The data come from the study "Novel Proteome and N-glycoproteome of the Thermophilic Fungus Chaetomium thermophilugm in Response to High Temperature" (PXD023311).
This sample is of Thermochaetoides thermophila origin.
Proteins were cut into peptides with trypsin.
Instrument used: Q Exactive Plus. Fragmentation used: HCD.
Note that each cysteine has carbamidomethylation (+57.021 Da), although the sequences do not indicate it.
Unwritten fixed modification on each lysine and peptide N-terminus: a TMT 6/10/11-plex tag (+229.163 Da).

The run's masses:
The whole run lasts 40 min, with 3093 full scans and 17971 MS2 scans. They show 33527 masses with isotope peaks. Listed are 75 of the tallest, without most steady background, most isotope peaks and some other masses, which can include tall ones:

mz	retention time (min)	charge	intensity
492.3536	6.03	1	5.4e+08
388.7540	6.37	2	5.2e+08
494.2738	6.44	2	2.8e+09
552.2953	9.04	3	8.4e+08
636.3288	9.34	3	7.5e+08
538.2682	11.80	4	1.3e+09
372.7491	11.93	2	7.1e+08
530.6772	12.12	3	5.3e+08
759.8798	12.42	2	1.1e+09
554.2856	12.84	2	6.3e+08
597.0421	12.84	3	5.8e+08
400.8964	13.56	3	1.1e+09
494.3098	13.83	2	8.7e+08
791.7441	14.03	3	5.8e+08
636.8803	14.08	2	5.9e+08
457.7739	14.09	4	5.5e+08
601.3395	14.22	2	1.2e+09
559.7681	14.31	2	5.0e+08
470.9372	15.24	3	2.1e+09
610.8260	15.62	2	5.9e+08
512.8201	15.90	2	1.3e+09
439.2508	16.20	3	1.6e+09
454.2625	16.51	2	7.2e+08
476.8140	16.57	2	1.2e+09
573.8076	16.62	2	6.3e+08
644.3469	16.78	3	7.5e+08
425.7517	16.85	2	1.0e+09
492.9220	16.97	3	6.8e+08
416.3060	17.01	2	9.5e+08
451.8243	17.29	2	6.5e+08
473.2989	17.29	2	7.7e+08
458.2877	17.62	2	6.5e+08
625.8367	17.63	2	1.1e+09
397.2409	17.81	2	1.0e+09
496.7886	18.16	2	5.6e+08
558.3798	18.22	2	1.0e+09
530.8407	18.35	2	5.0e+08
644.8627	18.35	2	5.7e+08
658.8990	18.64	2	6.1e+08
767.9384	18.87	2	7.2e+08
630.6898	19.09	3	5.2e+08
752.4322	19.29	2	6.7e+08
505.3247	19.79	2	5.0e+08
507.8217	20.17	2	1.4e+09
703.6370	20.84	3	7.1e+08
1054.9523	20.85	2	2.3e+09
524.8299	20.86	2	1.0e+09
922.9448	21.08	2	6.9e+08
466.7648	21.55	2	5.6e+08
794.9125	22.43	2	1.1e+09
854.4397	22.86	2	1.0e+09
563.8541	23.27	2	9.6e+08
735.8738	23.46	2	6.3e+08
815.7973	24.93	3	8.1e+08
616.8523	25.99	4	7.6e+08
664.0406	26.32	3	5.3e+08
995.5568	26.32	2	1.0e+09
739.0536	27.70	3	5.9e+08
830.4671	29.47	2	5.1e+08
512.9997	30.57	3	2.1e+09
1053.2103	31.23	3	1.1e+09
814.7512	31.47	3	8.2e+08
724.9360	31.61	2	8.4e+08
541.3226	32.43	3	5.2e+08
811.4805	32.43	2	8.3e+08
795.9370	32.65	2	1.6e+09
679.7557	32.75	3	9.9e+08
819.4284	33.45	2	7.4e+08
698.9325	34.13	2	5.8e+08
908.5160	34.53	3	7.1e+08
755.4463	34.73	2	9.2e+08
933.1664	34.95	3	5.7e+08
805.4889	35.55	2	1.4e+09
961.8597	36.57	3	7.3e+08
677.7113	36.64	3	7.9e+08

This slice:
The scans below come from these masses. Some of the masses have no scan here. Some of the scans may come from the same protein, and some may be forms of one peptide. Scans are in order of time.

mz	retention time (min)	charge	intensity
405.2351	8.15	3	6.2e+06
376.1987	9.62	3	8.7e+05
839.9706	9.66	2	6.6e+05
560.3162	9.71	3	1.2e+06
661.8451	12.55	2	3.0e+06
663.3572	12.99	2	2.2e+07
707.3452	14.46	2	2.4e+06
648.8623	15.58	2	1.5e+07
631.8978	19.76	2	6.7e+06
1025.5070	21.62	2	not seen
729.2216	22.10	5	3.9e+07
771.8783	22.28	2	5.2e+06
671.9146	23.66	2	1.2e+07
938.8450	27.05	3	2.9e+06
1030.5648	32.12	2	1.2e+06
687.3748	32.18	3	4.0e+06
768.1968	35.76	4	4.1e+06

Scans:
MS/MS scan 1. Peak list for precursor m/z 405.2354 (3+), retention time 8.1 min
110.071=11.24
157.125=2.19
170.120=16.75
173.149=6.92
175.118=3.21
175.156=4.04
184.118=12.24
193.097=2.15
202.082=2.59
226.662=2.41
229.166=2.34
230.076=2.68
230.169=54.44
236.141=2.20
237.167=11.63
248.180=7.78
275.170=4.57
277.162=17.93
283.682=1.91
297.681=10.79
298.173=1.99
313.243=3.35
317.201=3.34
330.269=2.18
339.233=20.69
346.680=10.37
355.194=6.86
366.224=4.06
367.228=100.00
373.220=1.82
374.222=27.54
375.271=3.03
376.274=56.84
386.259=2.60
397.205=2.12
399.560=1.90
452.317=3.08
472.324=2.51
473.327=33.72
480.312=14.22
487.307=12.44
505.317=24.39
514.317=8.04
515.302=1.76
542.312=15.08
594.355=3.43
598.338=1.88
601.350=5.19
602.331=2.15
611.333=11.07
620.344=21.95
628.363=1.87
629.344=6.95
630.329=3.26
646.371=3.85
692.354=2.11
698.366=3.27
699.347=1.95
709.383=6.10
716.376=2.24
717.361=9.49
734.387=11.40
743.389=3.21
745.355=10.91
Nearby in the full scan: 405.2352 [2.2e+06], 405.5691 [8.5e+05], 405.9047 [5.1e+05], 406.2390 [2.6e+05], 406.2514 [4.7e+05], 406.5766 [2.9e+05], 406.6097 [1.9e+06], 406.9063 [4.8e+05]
Hits: none found

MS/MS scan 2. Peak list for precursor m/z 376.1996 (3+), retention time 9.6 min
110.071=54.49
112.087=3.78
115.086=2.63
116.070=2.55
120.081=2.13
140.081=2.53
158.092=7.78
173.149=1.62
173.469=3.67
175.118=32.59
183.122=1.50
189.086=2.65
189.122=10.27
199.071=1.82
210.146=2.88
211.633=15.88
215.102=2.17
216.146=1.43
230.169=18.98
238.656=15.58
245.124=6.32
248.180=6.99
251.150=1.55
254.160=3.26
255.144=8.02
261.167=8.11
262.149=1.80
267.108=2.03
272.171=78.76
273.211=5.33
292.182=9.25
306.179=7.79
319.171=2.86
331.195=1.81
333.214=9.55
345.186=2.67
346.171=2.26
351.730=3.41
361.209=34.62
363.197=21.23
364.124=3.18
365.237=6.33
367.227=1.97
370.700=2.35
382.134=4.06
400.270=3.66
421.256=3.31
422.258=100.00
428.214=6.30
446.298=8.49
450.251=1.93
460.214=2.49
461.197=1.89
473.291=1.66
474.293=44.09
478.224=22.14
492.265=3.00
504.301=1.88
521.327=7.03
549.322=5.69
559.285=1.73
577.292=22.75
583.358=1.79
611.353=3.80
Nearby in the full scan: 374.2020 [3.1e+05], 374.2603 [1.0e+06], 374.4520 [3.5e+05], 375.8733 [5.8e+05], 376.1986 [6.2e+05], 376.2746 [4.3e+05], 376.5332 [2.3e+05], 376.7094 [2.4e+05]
Hits:
1. MLHEDPR 0.98
Protein: WD40 repeat-containing protein (CTHT_0069670, G0SHD8, Chaetomium thermophilum)
Interpreted peaks: [(175.118, "y1"), (272.171, "y2"), (361.209, "b1"), (474.293, "b2"), (611.353, "b3"), (306.179, "b3²⁺"), (370.700, "b4²⁺"), (428.214, "b5²⁺"), (158.092, "y1-NH3"), (254.160, "y2-H2O"), (255.144, "y2-NH3"), (333.214, "a1"), (446.298, "a2"), (583.358, "a3"), (251.150, "internal-LH"), (267.108, "internal-HE"), (364.124, "internal-HED-H2O"), (382.134, "internal-HED"), (110.071, "imm. H"), (112.087, "imm. R-NH3"), (230.169, "tag ion")]

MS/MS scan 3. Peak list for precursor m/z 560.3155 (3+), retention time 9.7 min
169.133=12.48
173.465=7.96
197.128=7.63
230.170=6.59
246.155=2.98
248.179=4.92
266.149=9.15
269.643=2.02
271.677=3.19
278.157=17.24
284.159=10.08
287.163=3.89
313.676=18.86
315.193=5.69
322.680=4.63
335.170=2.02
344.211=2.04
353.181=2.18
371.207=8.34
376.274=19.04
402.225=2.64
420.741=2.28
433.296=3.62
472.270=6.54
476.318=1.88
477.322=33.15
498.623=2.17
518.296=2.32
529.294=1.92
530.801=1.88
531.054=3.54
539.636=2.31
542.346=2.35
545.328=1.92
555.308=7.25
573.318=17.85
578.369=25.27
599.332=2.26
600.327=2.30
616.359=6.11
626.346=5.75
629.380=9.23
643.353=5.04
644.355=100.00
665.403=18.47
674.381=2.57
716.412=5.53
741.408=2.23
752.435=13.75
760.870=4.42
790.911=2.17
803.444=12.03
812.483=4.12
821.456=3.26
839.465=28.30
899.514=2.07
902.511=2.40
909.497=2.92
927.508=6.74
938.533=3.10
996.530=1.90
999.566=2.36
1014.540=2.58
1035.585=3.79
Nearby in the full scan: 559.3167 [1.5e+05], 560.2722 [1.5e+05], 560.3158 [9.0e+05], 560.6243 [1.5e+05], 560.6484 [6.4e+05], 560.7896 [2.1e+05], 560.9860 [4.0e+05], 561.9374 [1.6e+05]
Hits:
1. NQTAPVSSSTTK 0.99
Protein: WW domain-containing protein (CTHT_0053840, G0SBJ9, Chaetomium thermophilum)
Interpreted peaks: [(376.274, "y1"), (477.322, "y2"), (578.369, "y3"), (665.403, "y4"), (752.435, "y5"), (839.465, "y6"), (938.533, "y7"), (1035.585, "y8"), (518.296, "y8²⁺"), (344.211, "b1"), (472.270, "b2"), (573.318, "b3"), (644.355, "b4"), (741.408, "b5"), (927.508, "b7"), (1014.540, "b8"), (821.456, "y6-H2O"), (555.308, "b3-H2O"), (626.346, "b4-H2O"), (909.497, "b7-H2O"), (996.530, "b8-H2O"), (545.328, "a3"), (616.359, "a4"), (899.514, "a7"), (169.133, "internal-PV-CO"), (197.128, "internal-PV"), (266.149, "internal-PVS-H2O"), (284.159, "internal-PVS"), (230.170, "tag ion")]

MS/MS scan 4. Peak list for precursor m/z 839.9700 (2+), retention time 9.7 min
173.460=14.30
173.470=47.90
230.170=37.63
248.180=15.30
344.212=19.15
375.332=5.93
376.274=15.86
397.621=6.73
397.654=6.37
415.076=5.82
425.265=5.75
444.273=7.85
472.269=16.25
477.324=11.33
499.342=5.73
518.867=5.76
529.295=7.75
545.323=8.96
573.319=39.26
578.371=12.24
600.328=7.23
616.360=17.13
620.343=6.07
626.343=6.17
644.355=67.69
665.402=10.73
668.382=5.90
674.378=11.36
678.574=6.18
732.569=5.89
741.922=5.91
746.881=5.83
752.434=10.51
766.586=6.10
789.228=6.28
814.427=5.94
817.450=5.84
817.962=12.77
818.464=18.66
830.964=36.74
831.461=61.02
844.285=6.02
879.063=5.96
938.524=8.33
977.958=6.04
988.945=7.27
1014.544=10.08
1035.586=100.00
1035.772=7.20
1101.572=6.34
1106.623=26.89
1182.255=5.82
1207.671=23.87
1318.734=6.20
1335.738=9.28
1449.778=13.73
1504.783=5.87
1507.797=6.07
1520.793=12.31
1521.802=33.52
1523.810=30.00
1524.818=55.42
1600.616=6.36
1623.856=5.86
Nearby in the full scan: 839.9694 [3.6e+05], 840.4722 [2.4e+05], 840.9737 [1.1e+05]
The same neutral mass as scan 3, at another charge and at about the same time. Shared peaks include scan 3's b4, b8, y1, y2, y3, y4, y5 and y8.
Hits:
1. NQTAPVSSSTTK 0.99
Protein: WW domain-containing protein (CTHT_0053840, G0SBJ9, Chaetomium thermophilum)
Interpreted peaks: [(376.274, "y1"), (477.324, "y2"), (578.371, "y3"), (665.402, "y4"), (752.434, "y5"), (1035.586, "y8"), (1106.623, "y9"), (1207.671, "y10"), (1335.738, "y11"), (344.212, "b1"), (472.269, "b2"), (573.319, "b3"), (644.355, "b4"), (1014.544, "b8"), (1101.572, "b9"), (626.343, "b4-H2O"), (444.273, "a2"), (545.323, "a3"), (616.360, "a4"), (830.964, "parent-H2O²⁺"), (831.461, "parent-NH3²⁺"), (230.170, "tag ion")]

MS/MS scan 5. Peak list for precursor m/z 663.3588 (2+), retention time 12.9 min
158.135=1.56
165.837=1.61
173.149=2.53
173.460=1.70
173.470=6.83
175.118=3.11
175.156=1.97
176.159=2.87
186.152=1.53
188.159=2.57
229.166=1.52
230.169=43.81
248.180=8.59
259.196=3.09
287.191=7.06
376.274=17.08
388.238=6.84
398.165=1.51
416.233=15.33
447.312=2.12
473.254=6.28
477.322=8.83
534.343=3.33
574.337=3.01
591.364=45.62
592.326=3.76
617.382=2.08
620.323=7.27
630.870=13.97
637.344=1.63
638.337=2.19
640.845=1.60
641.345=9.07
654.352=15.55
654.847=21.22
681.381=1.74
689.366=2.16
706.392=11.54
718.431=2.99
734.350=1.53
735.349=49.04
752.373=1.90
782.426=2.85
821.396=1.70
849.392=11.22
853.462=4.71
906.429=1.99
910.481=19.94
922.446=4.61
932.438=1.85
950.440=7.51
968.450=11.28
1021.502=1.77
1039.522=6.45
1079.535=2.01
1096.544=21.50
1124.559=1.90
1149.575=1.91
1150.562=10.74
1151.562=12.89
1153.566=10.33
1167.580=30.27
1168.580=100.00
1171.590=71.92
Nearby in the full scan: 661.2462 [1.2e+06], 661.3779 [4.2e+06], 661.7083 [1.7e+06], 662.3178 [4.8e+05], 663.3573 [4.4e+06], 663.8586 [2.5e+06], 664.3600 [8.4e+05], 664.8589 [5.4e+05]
Hits:
1. GEGFDNTK 0.99
Protein: Zn(2)-C6 fungal-type domain-containing protein (CTHT_0050850, G0SD53, Chaetomium thermophilum)
Interpreted peaks: [(376.274, "y1"), (477.322, "y2"), (591.364, "y3"), (706.392, "y4"), (853.462, "y5"), (910.481, "y6"), (1039.522, "y7"), (287.191, "b1"), (416.233, "b2"), (473.254, "b3"), (620.323, "b4"), (735.349, "b5"), (849.392, "b6"), (950.440, "b7"), (574.337, "y3-NH3"), (689.366, "y4-NH3"), (259.196, "a1"), (388.238, "a2"), (592.326, "a4"), (821.396, "a6"), (922.446, "a7"), (654.352, "parent-H2O²⁺"), (654.847, "parent-NH3²⁺"), (230.169, "tag ion")]

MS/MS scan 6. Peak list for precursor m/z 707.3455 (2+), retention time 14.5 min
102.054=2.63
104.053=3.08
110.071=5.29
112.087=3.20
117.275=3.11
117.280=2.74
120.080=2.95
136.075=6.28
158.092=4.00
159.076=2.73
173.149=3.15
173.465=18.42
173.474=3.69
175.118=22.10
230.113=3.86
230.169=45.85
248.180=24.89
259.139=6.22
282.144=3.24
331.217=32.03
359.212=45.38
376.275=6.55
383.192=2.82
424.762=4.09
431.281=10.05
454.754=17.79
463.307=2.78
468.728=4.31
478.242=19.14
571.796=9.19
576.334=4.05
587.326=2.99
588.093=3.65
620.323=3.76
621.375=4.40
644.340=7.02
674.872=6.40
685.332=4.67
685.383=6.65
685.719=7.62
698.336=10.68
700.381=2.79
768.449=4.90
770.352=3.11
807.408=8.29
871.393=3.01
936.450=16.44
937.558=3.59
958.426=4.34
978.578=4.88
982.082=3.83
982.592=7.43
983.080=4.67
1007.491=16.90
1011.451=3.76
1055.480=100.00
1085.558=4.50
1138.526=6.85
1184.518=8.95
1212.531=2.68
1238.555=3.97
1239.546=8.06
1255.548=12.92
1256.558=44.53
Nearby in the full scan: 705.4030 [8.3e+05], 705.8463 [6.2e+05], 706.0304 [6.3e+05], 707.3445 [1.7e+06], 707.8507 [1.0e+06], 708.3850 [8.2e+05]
Hits:
1. EPSTYEAMTR 0.99
Protein: Tetratricopeptide repeat domain-containing protein (CTHT_0031070, G0S484, Chaetomium thermophilum)
Interpreted peaks: [(175.118, "y1"), (478.242, "y4"), (770.352, "y6"), (871.393, "y7"), (958.426, "y8"), (1055.480, "y9"), (359.212, "b1"), (644.340, "b4"), (807.408, "b5"), (936.450, "b6"), (1007.491, "b7"), (1138.526, "b8"), (158.092, "y1-NH3"), (259.139, "y2-NH3"), (331.217, "a1"), (698.336, "parent-H2O²⁺"), (102.054, "imm. E"), (104.053, "imm. M"), (112.087, "imm. R-NH3"), (136.075, "imm. Y"), (230.169, "tag ion")]

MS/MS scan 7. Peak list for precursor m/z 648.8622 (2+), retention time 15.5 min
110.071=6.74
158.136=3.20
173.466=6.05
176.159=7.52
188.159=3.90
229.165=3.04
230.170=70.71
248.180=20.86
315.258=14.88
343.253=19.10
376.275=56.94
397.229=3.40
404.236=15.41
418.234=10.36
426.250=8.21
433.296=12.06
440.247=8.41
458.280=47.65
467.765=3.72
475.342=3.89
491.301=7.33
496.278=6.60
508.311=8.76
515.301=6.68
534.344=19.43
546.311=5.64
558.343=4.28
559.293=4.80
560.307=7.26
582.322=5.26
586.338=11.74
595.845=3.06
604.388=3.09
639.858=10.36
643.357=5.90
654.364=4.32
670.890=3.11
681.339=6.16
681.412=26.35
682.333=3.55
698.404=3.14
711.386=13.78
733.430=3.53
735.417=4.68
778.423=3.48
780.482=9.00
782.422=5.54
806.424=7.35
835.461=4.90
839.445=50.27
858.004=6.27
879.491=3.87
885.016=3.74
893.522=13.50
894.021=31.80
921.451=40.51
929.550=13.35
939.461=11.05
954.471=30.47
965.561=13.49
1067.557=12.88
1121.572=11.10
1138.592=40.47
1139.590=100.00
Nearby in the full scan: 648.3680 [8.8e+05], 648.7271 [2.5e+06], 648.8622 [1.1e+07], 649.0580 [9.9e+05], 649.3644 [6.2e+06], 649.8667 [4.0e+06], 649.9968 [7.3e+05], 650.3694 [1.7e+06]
Hits:
1. IDGAGYDK 0.99
Protein: lytic cellulose monooxygenase (C4-dehydrogenating) (CTHT_0025030, G0S5P8, Chaetomium thermophilum)
Interpreted peaks: [(376.275, "y1"), (491.301, "y2"), (654.364, "y3"), (711.386, "y4"), (782.422, "y5"), (839.445, "y6"), (954.471, "y7"), (343.253, "b1"), (458.280, "b2"), (515.301, "b3"), (586.338, "b4"), (643.357, "b5"), (806.424, "b6"), (921.451, "b7"), (315.258, "a1"), (558.343, "a4"), (778.423, "a6"), (639.858, "parent-H2O²⁺"), (230.170, "tag ion")]

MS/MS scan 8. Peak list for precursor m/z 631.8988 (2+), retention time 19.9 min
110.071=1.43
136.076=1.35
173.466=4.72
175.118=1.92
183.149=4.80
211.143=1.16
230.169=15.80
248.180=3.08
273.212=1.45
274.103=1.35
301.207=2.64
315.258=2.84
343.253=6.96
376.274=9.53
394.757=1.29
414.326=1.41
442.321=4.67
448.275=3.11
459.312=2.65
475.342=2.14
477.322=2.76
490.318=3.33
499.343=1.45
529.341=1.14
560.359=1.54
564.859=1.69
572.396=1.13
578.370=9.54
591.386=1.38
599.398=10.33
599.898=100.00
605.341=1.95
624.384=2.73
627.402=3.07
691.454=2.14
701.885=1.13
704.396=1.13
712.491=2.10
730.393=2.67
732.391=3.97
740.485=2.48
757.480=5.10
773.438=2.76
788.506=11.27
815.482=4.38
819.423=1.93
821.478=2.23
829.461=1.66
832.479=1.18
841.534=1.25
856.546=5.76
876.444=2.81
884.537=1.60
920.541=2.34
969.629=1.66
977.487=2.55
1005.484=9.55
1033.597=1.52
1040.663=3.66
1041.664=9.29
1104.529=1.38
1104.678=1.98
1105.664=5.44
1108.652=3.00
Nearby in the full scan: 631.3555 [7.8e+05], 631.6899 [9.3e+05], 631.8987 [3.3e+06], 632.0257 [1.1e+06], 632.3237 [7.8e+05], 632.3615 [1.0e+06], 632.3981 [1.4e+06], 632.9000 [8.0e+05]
Hits:
1. LVGQLM[+15.9949]K 0.90
Protein: Nudix hydrolase domain-containing protein (CTHT_0033940, G0S626, Chaetomium thermophilum)
Interpreted peaks: [(376.274, "y1"), (821.478, "y5"), (920.541, "y6"), (343.253, "b1"), (442.321, "b2"), (499.343, "b3"), (627.402, "b4"), (740.485, "b5"), (459.312, "y2-CH4SO"), (572.396, "y3-CH4SO"), (757.480, "y5-CH4SO"), (856.546, "y6-CH4SO"), (315.258, "a1"), (414.326, "a2"), (712.491, "a5"), (599.898, "parent-CH4SO²⁺"), (230.169, "tag ion")]
Looks chimeric with: GMNTVSGEVPITTK, charge 3, m/z 631.36; its peaks: y2 477.322, y3 578.370, y4 691.454, b5 732.391, y5 788.506, b6 819.423, b7 876.444, b8 1005.484

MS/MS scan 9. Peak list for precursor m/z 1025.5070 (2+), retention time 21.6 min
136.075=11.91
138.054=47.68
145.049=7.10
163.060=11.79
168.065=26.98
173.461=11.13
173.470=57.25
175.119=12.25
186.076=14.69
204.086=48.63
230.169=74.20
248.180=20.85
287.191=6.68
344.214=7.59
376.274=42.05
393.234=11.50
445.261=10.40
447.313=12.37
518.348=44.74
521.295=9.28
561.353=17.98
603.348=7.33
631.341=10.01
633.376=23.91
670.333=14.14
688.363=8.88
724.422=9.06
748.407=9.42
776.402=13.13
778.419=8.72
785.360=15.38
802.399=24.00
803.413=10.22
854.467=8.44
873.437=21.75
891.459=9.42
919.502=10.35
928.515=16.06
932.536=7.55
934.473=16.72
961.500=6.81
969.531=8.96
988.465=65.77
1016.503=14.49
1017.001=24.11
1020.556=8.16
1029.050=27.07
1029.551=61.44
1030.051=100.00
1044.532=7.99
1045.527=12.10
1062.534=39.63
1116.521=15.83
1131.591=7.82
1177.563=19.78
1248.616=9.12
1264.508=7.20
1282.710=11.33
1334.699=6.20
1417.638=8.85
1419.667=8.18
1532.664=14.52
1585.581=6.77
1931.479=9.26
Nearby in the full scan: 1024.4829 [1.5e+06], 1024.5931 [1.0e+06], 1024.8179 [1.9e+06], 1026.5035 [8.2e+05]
Hits:
1. GGTWGNAN[+0.9840]QWDDAAK 0.99
Protein: N-acetylmuramoyl-L-alanine amidase (CTHT_0004320, G0RZV3, Chaetomium thermophilum)
Interpreted peaks: [(376.274, "y1"), (447.313, "y2"), (518.348, "y3"), (633.376, "y4"), (748.407, "y5"), (934.473, "y6"), (1062.534, "y7"), (1177.563, "y8"), (1248.616, "y9"), (1419.667, "y11"), (287.191, "b1"), (344.214, "b2"), (445.261, "b3"), (631.341, "b4"), (688.363, "b5"), (802.399, "b6"), (873.437, "b7"), (988.465, "b8"), (1116.521, "b9"), (1417.638, "b11"), (1532.664, "b12"), (1044.532, "y7-H2O"), (1045.527, "y7-NH3"), (603.348, "a4"), (1016.503, "parent-H2O²⁺"), (1017.001, "parent-NH3²⁺"), (230.169, "tag ion")]

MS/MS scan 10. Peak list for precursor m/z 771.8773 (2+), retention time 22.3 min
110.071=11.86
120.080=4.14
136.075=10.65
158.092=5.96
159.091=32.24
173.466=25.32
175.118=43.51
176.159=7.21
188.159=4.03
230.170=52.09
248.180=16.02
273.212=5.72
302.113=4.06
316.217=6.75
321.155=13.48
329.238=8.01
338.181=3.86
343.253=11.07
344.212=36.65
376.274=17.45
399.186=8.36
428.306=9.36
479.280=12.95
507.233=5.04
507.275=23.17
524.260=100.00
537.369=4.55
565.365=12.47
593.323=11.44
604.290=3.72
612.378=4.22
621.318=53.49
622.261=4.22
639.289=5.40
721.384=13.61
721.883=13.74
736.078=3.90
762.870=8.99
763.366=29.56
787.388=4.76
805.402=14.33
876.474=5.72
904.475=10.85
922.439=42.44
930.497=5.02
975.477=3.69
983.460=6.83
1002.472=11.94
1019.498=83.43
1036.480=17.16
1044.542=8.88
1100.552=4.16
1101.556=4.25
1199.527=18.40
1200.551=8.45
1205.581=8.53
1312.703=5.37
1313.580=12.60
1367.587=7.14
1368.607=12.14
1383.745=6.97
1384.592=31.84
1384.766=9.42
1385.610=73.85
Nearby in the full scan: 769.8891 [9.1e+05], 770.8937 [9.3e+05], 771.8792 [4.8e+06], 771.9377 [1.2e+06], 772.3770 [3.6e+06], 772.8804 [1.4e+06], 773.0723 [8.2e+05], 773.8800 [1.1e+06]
Hits:
1. NYNPSVDWYR 0.99
Protein: lytic cellulose monooxygenase (C4-dehydrogenating) (CTHT_0025030, G0S5P8, Chaetomium thermophilum)
Interpreted peaks: [(175.118, "y1"), (338.181, "y2"), (524.260, "y3"), (639.289, "y4"), (922.439, "y7"), (1036.480, "y8"), (344.212, "b1"), (507.275, "b2"), (621.318, "b3"), (805.402, "b5"), (904.475, "b6"), (1019.498, "b7"), (1205.581, "b8"), (158.092, "y1-NH3"), (321.155, "y2-NH3"), (507.233, "y3-NH3"), (622.261, "y4-NH3"), (604.290, "b3-NH3"), (787.388, "b5-H2O"), (1002.472, "b7-NH3"), (316.217, "a1"), (479.280, "a2"), (593.323, "a3"), (876.474, "a6"), (762.870, "parent-H2O²⁺"), (763.366, "parent-NH3²⁺"), (302.113, "internal-DW"), (399.186, "internal-PSVD"), (136.075, "imm. Y"), (159.091, "imm. W"), (230.170, "tag ion")]
Looks chimeric with: LVTEEENPIIR, charge 2, m/z 771.44; its peaks: y5 612.378, b6 930.497, b7 1044.542, y9 1100.552

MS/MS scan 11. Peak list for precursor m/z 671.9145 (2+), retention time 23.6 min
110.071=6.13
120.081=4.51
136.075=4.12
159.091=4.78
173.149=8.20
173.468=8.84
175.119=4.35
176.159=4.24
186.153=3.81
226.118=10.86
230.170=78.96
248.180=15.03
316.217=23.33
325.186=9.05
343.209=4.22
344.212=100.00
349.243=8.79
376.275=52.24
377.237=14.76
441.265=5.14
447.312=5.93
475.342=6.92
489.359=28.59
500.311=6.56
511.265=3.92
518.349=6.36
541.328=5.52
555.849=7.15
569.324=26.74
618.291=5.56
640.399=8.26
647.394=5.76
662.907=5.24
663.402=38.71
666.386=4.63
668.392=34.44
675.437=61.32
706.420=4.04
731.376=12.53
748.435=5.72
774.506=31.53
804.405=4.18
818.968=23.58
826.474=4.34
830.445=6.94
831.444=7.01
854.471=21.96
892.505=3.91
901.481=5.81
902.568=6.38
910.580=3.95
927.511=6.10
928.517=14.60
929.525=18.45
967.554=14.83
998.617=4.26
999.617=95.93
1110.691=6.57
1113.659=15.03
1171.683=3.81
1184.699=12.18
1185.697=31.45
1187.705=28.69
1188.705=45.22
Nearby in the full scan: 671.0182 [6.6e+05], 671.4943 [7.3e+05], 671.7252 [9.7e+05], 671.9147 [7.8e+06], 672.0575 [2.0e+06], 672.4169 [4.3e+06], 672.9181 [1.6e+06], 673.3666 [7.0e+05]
Hits:
1. NPQVWLK 0.99
Protein: Fumarylacetoacetase-like C-terminal domain-containing protein (CTHT_0057330, G0SCI3, Chaetomium thermophilum)
Interpreted peaks: [(376.275, "y1"), (489.359, "y2"), (675.437, "y3"), (774.506, "y4"), (902.568, "y5"), (999.617, "y6"), (500.311, "y6²⁺"), (344.212, "b1"), (441.265, "b2"), (569.324, "b3"), (668.392, "b4"), (854.471, "b5"), (967.554, "b6"), (316.217, "a1"), (541.328, "a3"), (640.399, "a4"), (826.474, "a5"), (662.907, "parent-H2O²⁺"), (663.402, "parent-NH3²⁺"), (226.118, "internal-PQ"), (325.186, "internal-PQV"), (511.265, "internal-PQVW"), (159.091, "imm. W"), (230.170, "tag ion")]

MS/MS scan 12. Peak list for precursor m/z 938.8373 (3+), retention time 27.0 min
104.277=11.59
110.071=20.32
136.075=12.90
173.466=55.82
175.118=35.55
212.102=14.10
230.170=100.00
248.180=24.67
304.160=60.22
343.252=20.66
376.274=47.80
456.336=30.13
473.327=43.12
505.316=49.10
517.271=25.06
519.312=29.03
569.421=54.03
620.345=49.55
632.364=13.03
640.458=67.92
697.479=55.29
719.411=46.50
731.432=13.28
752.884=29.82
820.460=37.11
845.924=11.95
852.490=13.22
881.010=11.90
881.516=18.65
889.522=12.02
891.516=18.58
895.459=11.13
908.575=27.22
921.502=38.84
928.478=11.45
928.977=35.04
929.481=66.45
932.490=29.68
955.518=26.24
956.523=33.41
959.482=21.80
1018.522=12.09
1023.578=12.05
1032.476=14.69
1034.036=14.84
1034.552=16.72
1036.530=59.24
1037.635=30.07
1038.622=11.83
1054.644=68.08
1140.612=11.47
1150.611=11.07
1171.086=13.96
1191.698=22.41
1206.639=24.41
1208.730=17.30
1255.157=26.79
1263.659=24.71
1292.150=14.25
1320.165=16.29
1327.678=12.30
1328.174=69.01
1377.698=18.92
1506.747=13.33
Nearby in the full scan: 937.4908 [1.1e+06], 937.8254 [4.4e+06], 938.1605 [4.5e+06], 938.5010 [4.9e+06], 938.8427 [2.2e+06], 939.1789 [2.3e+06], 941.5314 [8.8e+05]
Hits:
1. TQQSGEGDKDWVQFQFPK with an M+2 precursor 0.75
Protein: Tetratricopeptide repeat domain-containing protein (CTHT_0031070, G0S484, Chaetomium thermophilum), if the peptide is right
Interpreted peaks: [(376.274, "y1"), (473.327, "y2"), (1023.578, "y6"), (1032.476, "b8"), (752.884, "b10²⁺"), (845.924, "b11²⁺"), (895.459, "b12²⁺"), (959.482, "b13²⁺"), (731.432, "y4-NH3"), (932.490, "parent-NH3³⁺"), (230.170, "tag ion")]

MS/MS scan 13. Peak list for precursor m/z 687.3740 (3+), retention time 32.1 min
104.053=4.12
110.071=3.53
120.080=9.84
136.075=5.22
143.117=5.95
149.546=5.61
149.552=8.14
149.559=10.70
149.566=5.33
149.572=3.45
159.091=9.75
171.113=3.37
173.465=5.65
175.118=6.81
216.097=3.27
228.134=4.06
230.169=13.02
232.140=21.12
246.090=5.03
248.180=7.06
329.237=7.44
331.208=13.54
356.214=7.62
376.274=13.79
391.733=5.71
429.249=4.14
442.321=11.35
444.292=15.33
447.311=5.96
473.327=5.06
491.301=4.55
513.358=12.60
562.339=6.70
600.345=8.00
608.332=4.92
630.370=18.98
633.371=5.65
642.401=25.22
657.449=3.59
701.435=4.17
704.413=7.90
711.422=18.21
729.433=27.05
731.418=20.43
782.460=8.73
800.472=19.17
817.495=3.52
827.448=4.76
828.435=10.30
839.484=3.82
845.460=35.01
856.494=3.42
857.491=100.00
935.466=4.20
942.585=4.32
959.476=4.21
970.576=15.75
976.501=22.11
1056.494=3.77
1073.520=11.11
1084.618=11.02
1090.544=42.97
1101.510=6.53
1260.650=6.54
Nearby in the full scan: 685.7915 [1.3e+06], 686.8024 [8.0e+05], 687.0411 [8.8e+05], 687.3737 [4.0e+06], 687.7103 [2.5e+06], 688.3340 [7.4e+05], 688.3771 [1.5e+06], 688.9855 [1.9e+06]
Hits:
1. VLAESAGINMNTWIVGR 0.99
Protein: Large ribosomal subunit protein mL46 (CTHT_0026130, G0S6B2, Chaetomium thermophilum)
Interpreted peaks: [(175.118, "y1"), (232.140, "y2"), (331.208, "y3"), (444.292, "y4"), (630.370, "y5"), (731.418, "y6"), (845.460, "y7"), (976.501, "y8"), (1090.544, "y9"), (1260.650, "y11"), (329.237, "b1"), (442.321, "b2"), (513.358, "b3"), (642.401, "b4"), (729.433, "b5"), (800.472, "b6"), (857.491, "b7"), (970.576, "b8"), (1084.618, "b9"), (827.448, "y7-H2O"), (828.435, "y7-NH3"), (959.476, "y8-NH3"), (1073.520, "y9-NH3"), (711.422, "b5-H2O"), (782.460, "b6-H2O"), (839.484, "b7-H2O"), (701.435, "a5"), (942.585, "a8"), (143.117, "internal-GI-CO"), (171.113, "internal-GI"), (216.097, "internal-NT"), (228.134, "internal-IN"), (246.090, "internal-NM"), (104.053, "imm. M"), (159.091, "imm. W"), (230.169, "tag ion")]

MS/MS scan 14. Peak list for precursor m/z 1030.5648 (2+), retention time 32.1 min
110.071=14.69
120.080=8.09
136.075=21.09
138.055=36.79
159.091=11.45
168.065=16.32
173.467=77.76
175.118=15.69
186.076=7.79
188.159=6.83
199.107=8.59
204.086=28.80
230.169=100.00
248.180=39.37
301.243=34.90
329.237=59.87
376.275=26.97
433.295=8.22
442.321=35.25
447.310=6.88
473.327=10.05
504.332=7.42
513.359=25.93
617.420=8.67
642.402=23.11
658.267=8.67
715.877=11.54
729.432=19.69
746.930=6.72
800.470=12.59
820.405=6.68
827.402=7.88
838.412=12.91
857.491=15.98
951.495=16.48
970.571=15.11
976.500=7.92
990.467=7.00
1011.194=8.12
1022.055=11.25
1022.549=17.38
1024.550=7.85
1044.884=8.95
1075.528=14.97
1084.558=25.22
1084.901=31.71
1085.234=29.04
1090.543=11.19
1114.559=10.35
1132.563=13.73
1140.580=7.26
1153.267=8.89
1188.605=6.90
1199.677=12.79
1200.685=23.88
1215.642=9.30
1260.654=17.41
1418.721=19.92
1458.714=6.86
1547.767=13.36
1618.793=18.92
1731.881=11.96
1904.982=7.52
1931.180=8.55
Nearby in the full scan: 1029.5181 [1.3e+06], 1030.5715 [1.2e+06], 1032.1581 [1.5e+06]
The same neutral mass as scan 13, at another charge and at about the same time. Recurring here: that scan's b5, b6, b7, b8, y1, y8, y9 and y11.
Hits:
1. VLAESAGINMNTWIVGR 0.90
Protein: Large ribosomal subunit protein mL46 (CTHT_0026130, G0S6B2, Chaetomium thermophilum)
Interpreted peaks: [(175.118, "y1"), (976.500, "y8"), (1090.543, "y9"), (1260.654, "y11"), (1418.721, "y13"), (1547.767, "y14"), (1618.793, "y15"), (1731.881, "y16"), (329.237, "b1"), (442.321, "b2"), (513.359, "b3"), (642.402, "b4"), (729.432, "b5"), (800.470, "b6"), (857.491, "b7"), (970.571, "b8"), (301.243, "a1"), (159.091, "imm. W"), (230.169, "tag ion")]

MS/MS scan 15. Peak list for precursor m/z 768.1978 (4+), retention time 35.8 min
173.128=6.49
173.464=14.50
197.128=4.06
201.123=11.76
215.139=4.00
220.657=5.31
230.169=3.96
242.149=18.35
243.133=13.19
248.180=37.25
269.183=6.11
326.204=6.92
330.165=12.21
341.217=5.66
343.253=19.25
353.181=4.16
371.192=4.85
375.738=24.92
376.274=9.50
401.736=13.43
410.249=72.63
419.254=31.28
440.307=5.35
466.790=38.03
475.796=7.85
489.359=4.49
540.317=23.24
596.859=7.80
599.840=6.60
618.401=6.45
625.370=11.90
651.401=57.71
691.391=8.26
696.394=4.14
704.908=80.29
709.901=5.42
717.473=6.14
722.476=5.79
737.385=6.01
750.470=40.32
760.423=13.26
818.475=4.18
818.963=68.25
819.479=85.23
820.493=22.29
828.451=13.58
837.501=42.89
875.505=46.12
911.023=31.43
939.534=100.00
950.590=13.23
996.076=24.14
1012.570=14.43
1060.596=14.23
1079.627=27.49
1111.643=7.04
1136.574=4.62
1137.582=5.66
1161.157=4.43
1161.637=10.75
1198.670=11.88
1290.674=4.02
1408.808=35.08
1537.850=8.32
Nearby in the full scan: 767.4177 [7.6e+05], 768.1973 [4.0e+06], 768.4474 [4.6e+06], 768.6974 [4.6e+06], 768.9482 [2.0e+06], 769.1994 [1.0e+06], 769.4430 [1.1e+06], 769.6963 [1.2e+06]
Hits: unknown

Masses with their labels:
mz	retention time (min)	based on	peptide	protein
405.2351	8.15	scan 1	not assigned	-
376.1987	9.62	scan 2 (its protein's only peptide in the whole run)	MLHEDPR	WD40 repeat-containing protein (G0SHD8) (rests on one peptide)
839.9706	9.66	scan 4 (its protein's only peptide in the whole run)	NQTAPVSSSTTK	WW domain-containing protein (G0SBJ9) (rests on one peptide)
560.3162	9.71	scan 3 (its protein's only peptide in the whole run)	NQTAPVSSSTTK	WW domain-containing protein (G0SBJ9) (rests on one peptide)
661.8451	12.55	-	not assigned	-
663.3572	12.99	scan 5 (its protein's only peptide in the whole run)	GEGFDNTK	Zn(2)-C6 fungal-type domain-containing protein (G0SD53) (rests on one peptide)
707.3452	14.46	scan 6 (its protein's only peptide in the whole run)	EPSTYEAMTR	Tetratricopeptide repeat domain-containing protein (G0S484) (rests on one peptide)
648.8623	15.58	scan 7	IDGAGYDK	lytic cellulose monooxygenase (C4-dehydrogenating) (G0S5P8)
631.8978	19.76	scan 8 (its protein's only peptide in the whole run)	LVGQLM[+15.9949]K	Nudix hydrolase domain-containing protein (G0S626) (rests on one peptide)
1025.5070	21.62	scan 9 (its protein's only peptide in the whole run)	GGTWGNAN[+0.9840]QWDDAAK	N-acetylmuramoyl-L-alanine amidase (G0RZV3) (rests on one peptide)
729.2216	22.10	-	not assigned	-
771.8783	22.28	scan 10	NYNPSVDWYR	lytic cellulose monooxygenase (C4-dehydrogenating) (G0S5P8)
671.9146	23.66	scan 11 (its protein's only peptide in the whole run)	NPQVWLK	Fumarylacetoacetase-like C-terminal domain-containing protein (G0SCI3) (rests on one peptide)
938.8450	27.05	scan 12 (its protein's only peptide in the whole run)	TQQSGEGDKDWVQFQFPK with an M+2 precursor (uncertain)	Tetratricopeptide repeat domain-containing protein (G0S484), if the peptide is right (rests on one peptide)
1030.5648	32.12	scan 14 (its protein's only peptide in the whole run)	VLAESAGINMNTWIVGR	Large ribosomal subunit protein mL46 (G0S6B2) (rests on one peptide)
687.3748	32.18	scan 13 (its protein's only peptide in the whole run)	VLAESAGINMNTWIVGR	Large ribosomal subunit protein mL46 (G0S6B2) (rests on one peptide)
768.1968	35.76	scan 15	not assigned	-

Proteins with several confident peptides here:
- Scans 7 and 10: 2 peptides of lytic cellulose monooxygenase (C4-dehydrogenating) (CTHT_0025030, G0S5P8, Chaetomium thermophilum). These scans cover residues 37-46 and 137-144 of its 346 residues.